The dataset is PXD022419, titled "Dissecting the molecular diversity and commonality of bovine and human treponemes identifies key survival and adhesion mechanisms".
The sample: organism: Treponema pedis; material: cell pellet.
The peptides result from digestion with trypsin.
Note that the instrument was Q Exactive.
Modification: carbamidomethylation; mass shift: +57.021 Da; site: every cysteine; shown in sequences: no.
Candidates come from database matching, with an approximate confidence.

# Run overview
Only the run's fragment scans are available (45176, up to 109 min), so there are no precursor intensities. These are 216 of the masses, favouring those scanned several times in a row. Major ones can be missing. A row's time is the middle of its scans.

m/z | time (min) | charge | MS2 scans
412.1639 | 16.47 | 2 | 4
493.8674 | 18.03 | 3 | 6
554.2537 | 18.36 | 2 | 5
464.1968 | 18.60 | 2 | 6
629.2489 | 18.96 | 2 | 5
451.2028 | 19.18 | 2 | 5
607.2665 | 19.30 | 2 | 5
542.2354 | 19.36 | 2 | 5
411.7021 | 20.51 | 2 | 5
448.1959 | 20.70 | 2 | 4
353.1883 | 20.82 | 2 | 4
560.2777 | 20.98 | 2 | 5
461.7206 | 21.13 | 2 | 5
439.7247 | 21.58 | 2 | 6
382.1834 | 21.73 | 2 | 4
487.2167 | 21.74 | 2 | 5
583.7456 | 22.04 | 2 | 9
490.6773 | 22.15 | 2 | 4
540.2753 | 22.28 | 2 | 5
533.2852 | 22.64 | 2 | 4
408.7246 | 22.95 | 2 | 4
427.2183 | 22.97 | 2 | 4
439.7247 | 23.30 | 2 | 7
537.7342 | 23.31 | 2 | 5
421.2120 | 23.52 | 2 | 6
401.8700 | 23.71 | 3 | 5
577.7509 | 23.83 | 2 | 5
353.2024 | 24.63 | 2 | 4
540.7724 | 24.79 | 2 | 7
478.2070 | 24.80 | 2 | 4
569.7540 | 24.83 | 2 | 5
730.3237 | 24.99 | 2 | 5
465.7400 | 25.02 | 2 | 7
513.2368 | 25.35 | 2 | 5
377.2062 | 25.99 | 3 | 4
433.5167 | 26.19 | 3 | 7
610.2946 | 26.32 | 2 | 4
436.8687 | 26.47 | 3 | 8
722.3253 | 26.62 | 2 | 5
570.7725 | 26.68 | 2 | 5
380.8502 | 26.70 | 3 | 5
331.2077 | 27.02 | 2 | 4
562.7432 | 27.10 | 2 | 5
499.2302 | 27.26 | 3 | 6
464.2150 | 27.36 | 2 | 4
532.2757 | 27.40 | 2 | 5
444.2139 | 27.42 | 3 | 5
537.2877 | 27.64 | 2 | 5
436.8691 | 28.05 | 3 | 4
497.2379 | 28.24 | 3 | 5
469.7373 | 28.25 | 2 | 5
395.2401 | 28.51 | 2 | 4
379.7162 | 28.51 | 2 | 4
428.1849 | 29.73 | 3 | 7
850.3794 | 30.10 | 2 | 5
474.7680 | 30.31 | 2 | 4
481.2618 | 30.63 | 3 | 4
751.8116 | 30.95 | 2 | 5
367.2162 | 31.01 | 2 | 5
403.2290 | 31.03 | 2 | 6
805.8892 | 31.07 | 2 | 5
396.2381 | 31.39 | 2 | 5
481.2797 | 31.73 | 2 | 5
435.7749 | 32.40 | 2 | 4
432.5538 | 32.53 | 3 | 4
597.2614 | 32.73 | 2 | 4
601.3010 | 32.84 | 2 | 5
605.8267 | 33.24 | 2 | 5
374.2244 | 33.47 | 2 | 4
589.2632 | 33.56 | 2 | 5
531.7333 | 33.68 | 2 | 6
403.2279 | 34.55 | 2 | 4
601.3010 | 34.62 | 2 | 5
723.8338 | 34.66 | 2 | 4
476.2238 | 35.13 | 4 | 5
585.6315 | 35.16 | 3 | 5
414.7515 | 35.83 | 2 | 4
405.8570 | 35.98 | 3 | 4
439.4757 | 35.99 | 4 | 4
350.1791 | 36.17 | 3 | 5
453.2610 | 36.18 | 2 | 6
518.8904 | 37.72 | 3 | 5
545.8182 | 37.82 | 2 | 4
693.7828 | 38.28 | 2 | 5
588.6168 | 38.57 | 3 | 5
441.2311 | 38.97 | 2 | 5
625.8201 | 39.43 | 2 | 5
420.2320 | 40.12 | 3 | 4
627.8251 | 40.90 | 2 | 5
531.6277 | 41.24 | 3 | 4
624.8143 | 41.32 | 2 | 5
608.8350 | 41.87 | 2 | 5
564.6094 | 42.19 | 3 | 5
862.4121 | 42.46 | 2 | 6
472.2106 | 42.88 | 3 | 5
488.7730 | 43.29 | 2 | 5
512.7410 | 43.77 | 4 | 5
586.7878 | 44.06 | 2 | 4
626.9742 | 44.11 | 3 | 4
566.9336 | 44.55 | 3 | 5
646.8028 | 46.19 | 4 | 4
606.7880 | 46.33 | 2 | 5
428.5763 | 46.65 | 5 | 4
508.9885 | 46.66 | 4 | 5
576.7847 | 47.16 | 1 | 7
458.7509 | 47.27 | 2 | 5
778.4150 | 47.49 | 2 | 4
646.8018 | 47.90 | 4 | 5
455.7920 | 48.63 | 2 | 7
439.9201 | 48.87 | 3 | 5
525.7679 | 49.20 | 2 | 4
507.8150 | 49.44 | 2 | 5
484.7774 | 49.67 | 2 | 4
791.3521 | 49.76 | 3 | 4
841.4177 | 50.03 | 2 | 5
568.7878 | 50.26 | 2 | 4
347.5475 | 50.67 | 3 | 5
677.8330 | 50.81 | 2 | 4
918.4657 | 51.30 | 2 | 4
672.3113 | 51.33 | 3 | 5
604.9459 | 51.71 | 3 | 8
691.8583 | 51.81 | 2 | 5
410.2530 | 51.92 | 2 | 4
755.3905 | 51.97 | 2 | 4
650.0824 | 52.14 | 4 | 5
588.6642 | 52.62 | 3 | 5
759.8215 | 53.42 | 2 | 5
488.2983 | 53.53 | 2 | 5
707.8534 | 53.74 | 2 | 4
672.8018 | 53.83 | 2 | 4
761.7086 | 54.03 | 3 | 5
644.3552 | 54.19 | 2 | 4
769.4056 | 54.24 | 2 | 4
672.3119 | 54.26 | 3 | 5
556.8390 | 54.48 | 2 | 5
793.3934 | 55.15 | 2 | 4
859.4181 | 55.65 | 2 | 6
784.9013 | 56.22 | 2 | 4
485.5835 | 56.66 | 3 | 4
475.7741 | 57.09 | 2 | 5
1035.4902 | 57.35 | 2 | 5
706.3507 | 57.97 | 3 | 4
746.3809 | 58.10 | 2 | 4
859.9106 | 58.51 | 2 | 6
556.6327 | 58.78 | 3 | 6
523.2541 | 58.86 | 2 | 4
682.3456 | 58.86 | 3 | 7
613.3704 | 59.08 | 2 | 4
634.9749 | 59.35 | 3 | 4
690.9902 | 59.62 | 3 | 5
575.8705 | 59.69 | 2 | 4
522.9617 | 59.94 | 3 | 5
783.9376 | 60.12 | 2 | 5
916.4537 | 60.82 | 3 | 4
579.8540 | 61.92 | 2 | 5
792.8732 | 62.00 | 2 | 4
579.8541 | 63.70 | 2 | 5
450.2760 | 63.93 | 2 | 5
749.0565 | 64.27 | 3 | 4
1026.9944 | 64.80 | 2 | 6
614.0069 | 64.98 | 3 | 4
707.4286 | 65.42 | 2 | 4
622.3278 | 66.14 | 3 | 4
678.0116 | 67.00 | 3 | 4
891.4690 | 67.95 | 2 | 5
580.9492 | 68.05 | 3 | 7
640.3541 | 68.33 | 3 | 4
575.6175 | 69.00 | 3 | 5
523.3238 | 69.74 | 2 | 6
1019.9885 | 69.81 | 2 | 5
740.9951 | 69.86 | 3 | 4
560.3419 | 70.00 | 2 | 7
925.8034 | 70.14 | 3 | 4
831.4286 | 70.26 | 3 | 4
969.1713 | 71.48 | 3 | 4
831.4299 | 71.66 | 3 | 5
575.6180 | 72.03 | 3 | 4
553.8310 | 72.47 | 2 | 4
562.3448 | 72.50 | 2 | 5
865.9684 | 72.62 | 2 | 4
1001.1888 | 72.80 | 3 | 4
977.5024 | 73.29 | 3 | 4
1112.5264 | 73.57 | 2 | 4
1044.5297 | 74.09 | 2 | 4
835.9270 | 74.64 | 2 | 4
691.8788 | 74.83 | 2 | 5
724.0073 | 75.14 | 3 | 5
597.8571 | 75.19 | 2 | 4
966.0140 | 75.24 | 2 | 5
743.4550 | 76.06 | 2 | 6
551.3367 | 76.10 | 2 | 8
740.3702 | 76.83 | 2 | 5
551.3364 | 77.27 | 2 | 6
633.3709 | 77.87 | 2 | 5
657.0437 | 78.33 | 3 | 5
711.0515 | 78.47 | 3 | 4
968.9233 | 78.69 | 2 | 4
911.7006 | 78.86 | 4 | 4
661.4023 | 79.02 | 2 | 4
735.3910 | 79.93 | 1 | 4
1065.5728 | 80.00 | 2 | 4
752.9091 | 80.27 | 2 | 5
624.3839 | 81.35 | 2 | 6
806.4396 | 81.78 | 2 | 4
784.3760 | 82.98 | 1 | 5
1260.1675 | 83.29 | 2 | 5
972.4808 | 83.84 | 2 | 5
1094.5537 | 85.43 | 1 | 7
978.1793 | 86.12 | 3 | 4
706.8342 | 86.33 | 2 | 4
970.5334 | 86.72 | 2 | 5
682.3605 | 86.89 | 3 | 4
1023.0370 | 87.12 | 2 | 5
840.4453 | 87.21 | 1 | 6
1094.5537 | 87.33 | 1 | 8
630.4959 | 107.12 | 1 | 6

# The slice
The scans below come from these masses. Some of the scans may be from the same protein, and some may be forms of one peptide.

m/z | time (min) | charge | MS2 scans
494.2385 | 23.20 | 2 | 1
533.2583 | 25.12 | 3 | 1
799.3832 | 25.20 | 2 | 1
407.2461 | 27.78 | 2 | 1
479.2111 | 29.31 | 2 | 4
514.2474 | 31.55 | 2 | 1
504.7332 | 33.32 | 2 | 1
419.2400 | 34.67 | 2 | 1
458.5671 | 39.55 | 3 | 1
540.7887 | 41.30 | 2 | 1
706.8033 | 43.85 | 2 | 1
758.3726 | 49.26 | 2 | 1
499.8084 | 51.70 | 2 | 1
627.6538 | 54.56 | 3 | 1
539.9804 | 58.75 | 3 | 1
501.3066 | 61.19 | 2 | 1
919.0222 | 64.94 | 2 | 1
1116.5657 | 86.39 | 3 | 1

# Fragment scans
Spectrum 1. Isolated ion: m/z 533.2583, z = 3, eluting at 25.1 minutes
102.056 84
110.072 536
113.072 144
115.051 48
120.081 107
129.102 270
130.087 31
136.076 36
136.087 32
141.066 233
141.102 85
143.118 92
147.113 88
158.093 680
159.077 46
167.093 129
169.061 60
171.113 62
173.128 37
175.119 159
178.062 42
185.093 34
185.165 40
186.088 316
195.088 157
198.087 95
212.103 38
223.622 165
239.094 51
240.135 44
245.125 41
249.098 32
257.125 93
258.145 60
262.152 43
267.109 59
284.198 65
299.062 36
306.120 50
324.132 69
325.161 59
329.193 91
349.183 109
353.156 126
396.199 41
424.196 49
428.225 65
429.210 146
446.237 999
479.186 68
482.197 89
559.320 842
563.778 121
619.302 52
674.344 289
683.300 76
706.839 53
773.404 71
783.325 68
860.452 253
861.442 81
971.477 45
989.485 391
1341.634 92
Peaks accounted for: y1 +R 175.119, y2 +S 262.152, y3 +S 349.183, y4 +P 446.237, y4++ 223.622, y5 +I 559.320, y6 +D 674.344, y7 +V 773.404, y8 +S 860.452, y9 +E 989.485, y10++ +H 563.778, y13 +SAG 1341.634, y14++ +A 706.839, b2 +NA 186.088, b3 +A 257.125, y2-NH3 245.125, y4-H2O 428.225, y4-NH3 429.210, y9-H2O 971.477, y12-NH3++ 619.302, b2-NH3 169.061, a2 158.093, internal AS-H2O 141.066, internal AS 159.077, internal GH-CO 167.093, internal PS 185.093, internal GH 195.088, internal HE-H2O 249.098, internal HE 267.109, internal GHE-H2O 306.120, internal GHE 324.132, internal SAGH 353.156, imm E 102.056, imm H 110.072
Putative IDs:
* NAASAGHESVDIPSSR	almost certain

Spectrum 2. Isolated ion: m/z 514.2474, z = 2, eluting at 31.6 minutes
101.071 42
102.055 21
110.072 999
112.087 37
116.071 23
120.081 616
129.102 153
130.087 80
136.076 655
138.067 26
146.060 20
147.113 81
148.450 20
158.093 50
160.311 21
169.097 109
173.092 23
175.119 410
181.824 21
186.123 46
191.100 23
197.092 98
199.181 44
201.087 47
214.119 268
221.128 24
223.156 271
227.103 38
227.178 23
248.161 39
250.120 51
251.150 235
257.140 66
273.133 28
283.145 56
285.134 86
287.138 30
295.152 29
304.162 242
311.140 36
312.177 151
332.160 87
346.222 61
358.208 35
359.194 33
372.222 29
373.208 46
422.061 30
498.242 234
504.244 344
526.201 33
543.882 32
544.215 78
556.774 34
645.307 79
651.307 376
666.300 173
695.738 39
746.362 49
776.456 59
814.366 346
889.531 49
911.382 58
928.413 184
Peaks accounted for: y1 +R 175.119, y2 +E 304.162, y4 +AE 504.244, y5 +F 651.307, y6 +Y 814.366, y7 +N 928.413, b2 +VN 214.119, y1-NH3 158.093, y2-NH3 287.138, y7-NH3 911.382, b2-NH3 197.092, a2 186.123, internal AE-CO 173.092, internal AE 201.087, internal YF-CO 283.145, internal YF 311.140, imm E 102.055, imm R-NH3 112.087, imm F 120.081, imm Y 136.076
Putative IDs:
* VNYFAEER	almost certain
Apparently also in the isolation window: HFDGSYSTFGEHR (3+), giving b2 285.134, y2 312.177, y4 498.242, b5 544.215, y5 645.307, y6 746.362

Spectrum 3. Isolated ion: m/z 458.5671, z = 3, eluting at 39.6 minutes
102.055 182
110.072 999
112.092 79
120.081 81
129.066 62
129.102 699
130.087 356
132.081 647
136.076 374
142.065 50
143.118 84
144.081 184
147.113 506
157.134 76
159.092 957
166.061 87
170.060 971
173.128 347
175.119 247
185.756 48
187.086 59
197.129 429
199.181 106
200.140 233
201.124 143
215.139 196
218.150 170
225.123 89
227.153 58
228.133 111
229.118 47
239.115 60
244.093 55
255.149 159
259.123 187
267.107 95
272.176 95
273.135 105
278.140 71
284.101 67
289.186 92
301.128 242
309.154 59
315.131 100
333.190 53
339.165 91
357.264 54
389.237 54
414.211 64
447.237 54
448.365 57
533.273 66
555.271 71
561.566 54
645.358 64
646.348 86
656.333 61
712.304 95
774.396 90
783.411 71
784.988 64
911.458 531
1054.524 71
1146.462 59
Peaks accounted for: y1 +K 147.113, y2 +A 218.150, y3 +A 289.186, y6 +LNE 645.358, y7 +E 774.396, y8 +H 911.458, y1-H2O 129.102, y1-NH3 130.087, y2-H2O 200.140, y2-NH3 201.124, a2 272.176, internal NEA 315.131, internal IYH 414.211, imm E 102.055, imm H 110.072, imm Y 136.076, imm W 159.092
Putative IDs:
* WIYHELNEAAK	almost certain

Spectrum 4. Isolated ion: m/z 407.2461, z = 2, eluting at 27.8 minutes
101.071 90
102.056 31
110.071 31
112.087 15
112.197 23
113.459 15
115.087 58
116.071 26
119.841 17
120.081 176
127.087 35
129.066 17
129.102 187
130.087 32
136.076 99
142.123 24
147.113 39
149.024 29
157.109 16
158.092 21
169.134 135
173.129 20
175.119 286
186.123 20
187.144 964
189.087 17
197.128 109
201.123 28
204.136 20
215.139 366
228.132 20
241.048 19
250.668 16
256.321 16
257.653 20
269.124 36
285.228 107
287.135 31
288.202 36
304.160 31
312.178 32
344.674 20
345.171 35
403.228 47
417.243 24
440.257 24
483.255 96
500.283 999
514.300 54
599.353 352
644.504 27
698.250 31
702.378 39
Peaks accounted for: y1 +R 175.119, y2 +E 304.160, y3 +V 403.228, y4 +P 500.283, y5 +V 599.353, b2 +TI 215.139, y1-H2O 157.109, y1-NH3 158.092, y2-NH3 287.135, y4-NH3 483.255, b2-H2O 197.128, a2 187.144, imm E 102.056, imm R-NH3 112.087
Putative IDs:
* TIVPVER	almost certain

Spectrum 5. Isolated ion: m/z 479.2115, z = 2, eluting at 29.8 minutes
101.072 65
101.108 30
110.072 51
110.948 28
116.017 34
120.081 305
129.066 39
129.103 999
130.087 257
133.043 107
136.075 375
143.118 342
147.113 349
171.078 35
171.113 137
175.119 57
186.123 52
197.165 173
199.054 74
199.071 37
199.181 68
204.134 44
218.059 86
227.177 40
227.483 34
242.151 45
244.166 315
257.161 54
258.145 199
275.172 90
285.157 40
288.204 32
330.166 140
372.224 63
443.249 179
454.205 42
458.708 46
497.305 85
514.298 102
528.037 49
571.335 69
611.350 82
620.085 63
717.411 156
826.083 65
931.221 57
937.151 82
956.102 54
Peaks accounted for: no ion series assigned
Putative IDs: no confident match

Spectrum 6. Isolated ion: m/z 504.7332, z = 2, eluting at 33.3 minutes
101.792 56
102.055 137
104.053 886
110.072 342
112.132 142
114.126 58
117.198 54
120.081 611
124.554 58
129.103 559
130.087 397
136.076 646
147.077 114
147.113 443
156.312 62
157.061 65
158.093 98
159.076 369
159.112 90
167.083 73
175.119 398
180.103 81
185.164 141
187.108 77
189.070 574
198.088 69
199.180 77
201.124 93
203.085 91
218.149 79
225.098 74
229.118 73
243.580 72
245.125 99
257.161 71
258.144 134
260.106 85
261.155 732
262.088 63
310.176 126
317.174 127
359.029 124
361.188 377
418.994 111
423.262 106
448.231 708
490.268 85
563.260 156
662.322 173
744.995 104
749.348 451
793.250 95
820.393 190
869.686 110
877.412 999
Peaks accounted for: y1 +R 175.119, y3 +WS 448.231, y4 +D 563.260, y5 +V 662.322, y6 +S 749.348, y7 +A 820.393, y8 +G 877.412, b2 +MG 189.070, b3 +A 260.106, y1-NH3 158.093, y2-NH3 245.125, internal ASV 258.144, imm M 104.053
Putative IDs:
* MGASVDWSR	almost certain

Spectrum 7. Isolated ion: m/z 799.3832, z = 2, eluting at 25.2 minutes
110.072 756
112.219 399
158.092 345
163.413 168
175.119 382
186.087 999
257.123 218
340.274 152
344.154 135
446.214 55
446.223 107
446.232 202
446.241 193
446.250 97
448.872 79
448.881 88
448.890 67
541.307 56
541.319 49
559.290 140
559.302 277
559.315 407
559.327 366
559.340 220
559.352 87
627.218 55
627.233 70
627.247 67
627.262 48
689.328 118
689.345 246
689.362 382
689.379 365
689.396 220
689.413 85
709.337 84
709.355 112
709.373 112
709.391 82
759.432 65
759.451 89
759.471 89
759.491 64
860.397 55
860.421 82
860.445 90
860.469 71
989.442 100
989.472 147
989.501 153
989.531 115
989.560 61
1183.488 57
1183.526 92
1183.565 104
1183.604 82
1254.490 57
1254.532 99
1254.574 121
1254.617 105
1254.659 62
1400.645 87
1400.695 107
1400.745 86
Same neutral mass as scan 1, at another charge and at about the same time. Shared peaks include scan 1's b2, b3, y1, y4, y5, y8 and y9.
Peaks accounted for: y1 +R 175.119, y4 +PSS 446.232, y5 +I 559.315, y8 +SVD 860.445, y9 +E 989.501, y11 +GH 1183.565, y12 +A 1254.617, b2 +NA 186.087, b3 +A 257.123, b4 +S 344.154, y5-H2O 541.307, a2 158.092, imm H 110.072
Putative IDs:
* NAASAGHESVDIPSSR	almost certain

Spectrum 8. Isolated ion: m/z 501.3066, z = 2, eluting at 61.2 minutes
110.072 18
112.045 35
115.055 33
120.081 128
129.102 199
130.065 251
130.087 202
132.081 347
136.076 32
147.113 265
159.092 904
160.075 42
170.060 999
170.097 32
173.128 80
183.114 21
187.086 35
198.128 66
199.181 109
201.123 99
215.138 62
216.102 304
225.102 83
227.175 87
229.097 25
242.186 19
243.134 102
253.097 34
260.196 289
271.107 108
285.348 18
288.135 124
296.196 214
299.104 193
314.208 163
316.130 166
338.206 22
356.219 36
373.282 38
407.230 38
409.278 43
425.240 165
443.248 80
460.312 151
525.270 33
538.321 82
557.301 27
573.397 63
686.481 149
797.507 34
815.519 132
Peaks accounted for: y1 +K 147.113, y2 +L 260.196, y3 +I 373.282, y4 +S 460.312, y5 +I 573.397, y6 +I 686.481, y7 +E 815.519, b2 +WE 316.130, y1-H2O 129.102, y1-NH3 130.087, y2-H2O 242.186, y7-H2O 797.507, a2 288.135, internal IIS-H2O 296.196, internal IIS 314.208, internal EII-H2O 338.206, internal EII 356.219, internal EIIS 443.248, imm W 159.092
Putative IDs:
* WEIISILK	almost certain

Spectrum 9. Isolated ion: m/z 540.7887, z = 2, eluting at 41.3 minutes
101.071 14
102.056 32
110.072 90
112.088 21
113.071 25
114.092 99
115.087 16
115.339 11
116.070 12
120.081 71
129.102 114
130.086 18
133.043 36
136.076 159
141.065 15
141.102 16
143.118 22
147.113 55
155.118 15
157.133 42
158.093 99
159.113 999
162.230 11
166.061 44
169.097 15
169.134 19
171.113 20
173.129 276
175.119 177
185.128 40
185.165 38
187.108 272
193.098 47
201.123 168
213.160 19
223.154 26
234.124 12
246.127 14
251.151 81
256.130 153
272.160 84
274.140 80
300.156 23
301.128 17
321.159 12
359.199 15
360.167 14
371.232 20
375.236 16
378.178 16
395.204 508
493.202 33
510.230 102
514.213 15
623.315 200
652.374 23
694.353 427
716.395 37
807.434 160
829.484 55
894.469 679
Peaks accounted for: y1 +R 175.119, y3 +GY 395.204, y4 +D 510.230, y5 +L 623.315, y6 +A 694.353, y7 +L 807.434, y8 +S 894.469, b2 +SV 187.108, b3 +S 274.140, y1-NH3 158.093, y2-NH3 321.159, y3-NH3 378.178, y4-NH3 493.202, b2-H2O 169.097, b3-H2O 256.130, a2 159.113, internal LA-CO 157.133, internal SL-CO 173.129, internal LA 185.128, internal SL 201.123, internal SLA 272.160, internal ALD 300.156, internal VSLA 371.232, imm R-NH3 112.088, imm Y 136.076
Putative IDs:
* SVSLALDGYR	almost certain

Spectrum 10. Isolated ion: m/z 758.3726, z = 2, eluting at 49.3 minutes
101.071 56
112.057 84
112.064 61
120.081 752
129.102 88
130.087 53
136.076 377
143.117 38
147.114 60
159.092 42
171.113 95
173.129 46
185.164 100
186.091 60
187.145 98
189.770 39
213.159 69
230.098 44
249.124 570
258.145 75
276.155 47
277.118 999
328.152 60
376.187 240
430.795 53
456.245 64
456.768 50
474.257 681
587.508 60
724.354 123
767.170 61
Peaks accounted for: y1 +K 147.114, y2 +E 276.155, y4 +PT 474.257, y6 +SY 724.354, b2 +FE 277.118, b3 +V 376.187, y1-H2O 129.102, y1-NH3 130.087, y2-H2O 258.145, y4-H2O 456.245, a2 249.124, internal VL-CO 185.164, internal VL 213.159, internal PTE 328.152, imm F 120.081, imm Y 136.076
Putative IDs:
* FEVLMTASYPTEK	more likely than not

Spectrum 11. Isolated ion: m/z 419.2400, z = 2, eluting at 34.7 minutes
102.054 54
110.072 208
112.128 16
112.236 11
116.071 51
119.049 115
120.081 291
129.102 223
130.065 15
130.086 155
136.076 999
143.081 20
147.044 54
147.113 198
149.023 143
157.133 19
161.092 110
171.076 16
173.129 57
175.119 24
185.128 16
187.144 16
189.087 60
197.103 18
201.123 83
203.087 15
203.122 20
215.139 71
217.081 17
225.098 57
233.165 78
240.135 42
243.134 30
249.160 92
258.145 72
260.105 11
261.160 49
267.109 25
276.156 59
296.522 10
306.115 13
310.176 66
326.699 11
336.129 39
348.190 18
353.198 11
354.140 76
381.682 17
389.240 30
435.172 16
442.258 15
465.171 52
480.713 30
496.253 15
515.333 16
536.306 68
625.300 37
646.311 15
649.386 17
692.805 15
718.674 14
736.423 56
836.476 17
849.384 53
Peaks accounted for: y1 +K 147.113, y2 +E 276.156, y3 +I 389.240, y4 +F 536.306, y5 +L 649.386, y6 +S 736.423, b2 +TS 189.087, y1-H2O 129.102, y1-NH3 130.086, y2-H2O 258.145, b2-H2O 171.076, a2 161.092, internal SLF 348.190, imm E 102.054, imm F 120.081
Putative IDs:
* TSLFIEK	almost certain

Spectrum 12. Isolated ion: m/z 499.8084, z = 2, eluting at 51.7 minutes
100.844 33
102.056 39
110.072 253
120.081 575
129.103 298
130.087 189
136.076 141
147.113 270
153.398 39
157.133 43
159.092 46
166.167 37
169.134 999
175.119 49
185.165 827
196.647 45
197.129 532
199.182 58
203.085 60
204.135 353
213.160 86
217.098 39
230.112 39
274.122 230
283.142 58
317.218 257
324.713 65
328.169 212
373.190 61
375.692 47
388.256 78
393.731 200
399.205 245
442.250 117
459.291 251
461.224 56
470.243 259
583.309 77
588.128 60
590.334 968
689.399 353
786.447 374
Peaks accounted for: y1 +K 147.113, y2 +G 204.135, y3 +L 317.218, y4 +A 388.256, y5 +A 459.291, y6 +M 590.334, y7 +V 689.399, y8 +P 786.447, y8++ 393.731, b2 +VL 213.160, y1-H2O 129.103, y1-NH3 130.087, a2 185.165, internal PV-CO 169.134, internal PV 197.129, internal MA 203.085, internal MAA 274.122, internal PVM 328.169, internal VMAA 373.190, internal PVMA 399.205, internal PVMAA 470.243
Putative IDs:
* VLPVMAALGK	almost certain

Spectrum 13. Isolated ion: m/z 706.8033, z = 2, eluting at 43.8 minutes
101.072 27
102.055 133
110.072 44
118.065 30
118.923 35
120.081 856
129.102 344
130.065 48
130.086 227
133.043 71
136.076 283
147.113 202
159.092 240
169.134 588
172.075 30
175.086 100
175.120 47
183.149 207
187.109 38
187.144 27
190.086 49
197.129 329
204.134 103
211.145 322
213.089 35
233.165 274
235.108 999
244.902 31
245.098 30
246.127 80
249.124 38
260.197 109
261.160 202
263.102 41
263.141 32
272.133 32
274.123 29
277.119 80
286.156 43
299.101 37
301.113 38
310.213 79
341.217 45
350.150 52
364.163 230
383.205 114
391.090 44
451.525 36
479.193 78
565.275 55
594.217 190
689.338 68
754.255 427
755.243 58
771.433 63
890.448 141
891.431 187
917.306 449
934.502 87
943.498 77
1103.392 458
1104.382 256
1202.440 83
Peaks accounted for: y1 +K 147.113, y2 +G 204.134, y3 +C 364.163, y4 +D 479.193, y5 +D 594.217, y6 +C 754.255, y7 +Y 917.306, y8 +W 1103.392, y9 +V 1202.440, b2 +IP 211.145, b3 +V 310.213, y1-H2O 129.102, y1-NH3 130.086, y2-NH3 187.109, a2 183.149, internal PVW 383.205, internal CDD 391.090, imm C(cam) 133.043, imm Y 136.076, imm W 159.092
Putative IDs:
* IPVWYCDDCGK	almost certain

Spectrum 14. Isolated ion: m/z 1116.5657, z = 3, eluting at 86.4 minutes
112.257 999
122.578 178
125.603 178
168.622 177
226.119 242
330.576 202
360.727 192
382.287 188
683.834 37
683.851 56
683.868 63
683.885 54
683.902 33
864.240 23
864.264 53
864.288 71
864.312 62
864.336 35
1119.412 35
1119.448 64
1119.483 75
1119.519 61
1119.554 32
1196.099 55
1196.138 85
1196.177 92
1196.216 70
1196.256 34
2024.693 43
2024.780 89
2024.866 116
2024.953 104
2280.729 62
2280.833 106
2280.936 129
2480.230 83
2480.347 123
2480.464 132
Peaks accounted for: no ion series assigned
Putative IDs: unidentified

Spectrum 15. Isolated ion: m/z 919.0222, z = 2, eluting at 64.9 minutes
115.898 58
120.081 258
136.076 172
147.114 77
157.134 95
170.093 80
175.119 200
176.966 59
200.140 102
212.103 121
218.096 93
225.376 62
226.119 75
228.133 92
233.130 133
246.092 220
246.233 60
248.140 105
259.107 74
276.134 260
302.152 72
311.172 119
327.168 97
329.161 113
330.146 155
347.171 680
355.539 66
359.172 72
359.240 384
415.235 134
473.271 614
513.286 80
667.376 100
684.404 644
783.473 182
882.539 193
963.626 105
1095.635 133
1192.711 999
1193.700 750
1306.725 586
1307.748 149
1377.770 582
Peaks accounted for: y1 +R 175.119, y3 +AL 359.240, y6 +PLD 684.404, y7 +V 783.473, y8 +V 882.539, y11 +PNV 1192.711, b2 +QF 276.134, b3 +A 347.171, y6-NH3 667.376, b2-NH3 259.107, b3-H2O 329.161, b3-NH3 330.146, b5-H2O 513.286, a2 248.140, internal NP 212.103, internal PNV 311.172, imm F 120.081
Putative IDs:
* QFAIANPNVVVPLDALR	almost certain

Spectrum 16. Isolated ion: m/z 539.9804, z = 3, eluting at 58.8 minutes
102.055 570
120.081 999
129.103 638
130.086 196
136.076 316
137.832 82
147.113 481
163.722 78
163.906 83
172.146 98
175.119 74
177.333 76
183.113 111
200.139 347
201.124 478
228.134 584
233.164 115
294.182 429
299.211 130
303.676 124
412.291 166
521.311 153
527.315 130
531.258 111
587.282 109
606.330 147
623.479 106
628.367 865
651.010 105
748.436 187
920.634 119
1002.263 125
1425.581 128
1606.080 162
Peaks accounted for: y1 +K 147.113, y2 +F 294.182, y4 +NL 521.311, y6 +NL 748.436, b2 +KA 200.139, b3 +V 299.211, b4 +L 412.291, b6 +TD 628.367, b11++ 606.330, y1-H2O 129.103, y1-NH3 130.086, b2-NH3 183.113, a2 172.146, internal NL 228.134, imm E 102.055, imm F 120.081
Putative IDs:
* KAVLTDLENLNLFK	almost certain

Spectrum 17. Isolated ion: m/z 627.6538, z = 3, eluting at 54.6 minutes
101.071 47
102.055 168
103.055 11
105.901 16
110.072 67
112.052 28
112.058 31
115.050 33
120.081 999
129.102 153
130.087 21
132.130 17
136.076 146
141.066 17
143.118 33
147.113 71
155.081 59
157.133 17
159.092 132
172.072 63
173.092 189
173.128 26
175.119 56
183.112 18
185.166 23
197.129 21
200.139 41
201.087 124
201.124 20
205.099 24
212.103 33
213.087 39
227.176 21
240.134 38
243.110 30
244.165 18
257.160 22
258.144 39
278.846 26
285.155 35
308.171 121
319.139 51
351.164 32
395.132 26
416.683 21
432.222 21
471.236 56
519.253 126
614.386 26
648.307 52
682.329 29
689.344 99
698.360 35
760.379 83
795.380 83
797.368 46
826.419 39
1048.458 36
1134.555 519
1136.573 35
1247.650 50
Peaks accounted for: y1 +K 147.113, y7 689.344, y8 +A 760.379, b3 +AVH 308.171, b4 +Y 471.236, b6 +IN 698.360, b7 +Q 826.419, y1-H2O 129.102, y1-NH3 130.087, y2-H2O 258.144, y10-NH3++ 519.253, a2 143.118, internal GG 115.050, internal NQ 243.110, internal GIGG 285.155, imm Q 101.071, imm E 102.055, imm H 110.072, imm F 120.081, imm Y 136.076
Putative IDs:
* AVHYINQFFAGIGGEEK isolated at M+1	highly likely

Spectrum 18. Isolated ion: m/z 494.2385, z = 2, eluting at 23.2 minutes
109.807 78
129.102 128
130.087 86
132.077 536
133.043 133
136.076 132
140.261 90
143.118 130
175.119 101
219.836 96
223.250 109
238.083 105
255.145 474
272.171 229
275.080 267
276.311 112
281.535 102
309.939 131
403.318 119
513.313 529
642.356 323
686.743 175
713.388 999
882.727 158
Peaks accounted for: y1 +R 175.119, y2 +P 272.171, y5 +GAL 513.313, y6 +E 642.356, y7 +A 713.388, b2 +NC 275.080, y2-NH3 255.145, imm C(cam) 133.043
Putative IDs:
* NCAEGALPR	almost certain

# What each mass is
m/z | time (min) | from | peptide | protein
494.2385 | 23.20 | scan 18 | NCAEGALPR | valS
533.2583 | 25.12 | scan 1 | NAASAGHESVDIPSSR | rpsH
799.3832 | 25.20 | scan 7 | NAASAGHESVDIPSSR | rpsH
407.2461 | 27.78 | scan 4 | TIVPVER | valS
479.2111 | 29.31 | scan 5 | unknown | -
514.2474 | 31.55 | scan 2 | VNYFAEER | Sarcosine reductase complex component B subunitalpha (S6A2H8)
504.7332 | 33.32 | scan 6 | MGASVDWSR | valS
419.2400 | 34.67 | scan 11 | TSLFIEK | valS
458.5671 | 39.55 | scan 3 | WIYHELNEAAK | valS
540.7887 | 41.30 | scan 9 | SVSLALDGYR | valS
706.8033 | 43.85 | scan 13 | IPVWYCDDCGK | valS
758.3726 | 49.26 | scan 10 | FEVLMTASYPTEK (uncertain) | valS, if the peptide is right
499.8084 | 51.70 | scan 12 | VLPVMAALGK | Sarcosine reductase complex component B subunitalpha (S6A2H8)
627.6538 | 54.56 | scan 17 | AVHYINQFFAGIGGEEK isolated at M+1 | Sarcosine reductase complex component B subunitalpha (S6A2H8)
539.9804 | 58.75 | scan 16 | KAVLTDLENLNLFK | valS
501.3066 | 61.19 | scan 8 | WEIISILK | rpsH
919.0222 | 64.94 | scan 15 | QFAIANPNVVVPLDALR | Sarcosine reductase complex component B subunitalpha (S6A2H8)
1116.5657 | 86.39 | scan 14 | unknown | -

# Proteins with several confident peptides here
- Scans 1, 7 and 8: 2 peptides of Small ribosomal subunit protein uS8 (rpsH, S6A259, Treponema pedis). These scans cover residues 7-22 and 25-32 of its 123 residues.
- Scans 2, 12, 15 and 17: 4 peptides of Sarcosine reductase complex component B subunitalpha (TPE_0160, S6A2H8, Treponema pedis). These scans cover residues 6-22, 147-156, 179-186 and 281-297 of its 349 residues.
- Scans 3, 4, 6, 9, 11, 13, 16 and 18: 8 peptides of Valine--tRNA ligase (valS, S5ZS75, Treponema pedis). These scans cover residues 141-149, 334-347, 427-437, 607-613, 622-642, 714-722 and 774-780 of its 900 residues. Scan 10 may belong here too.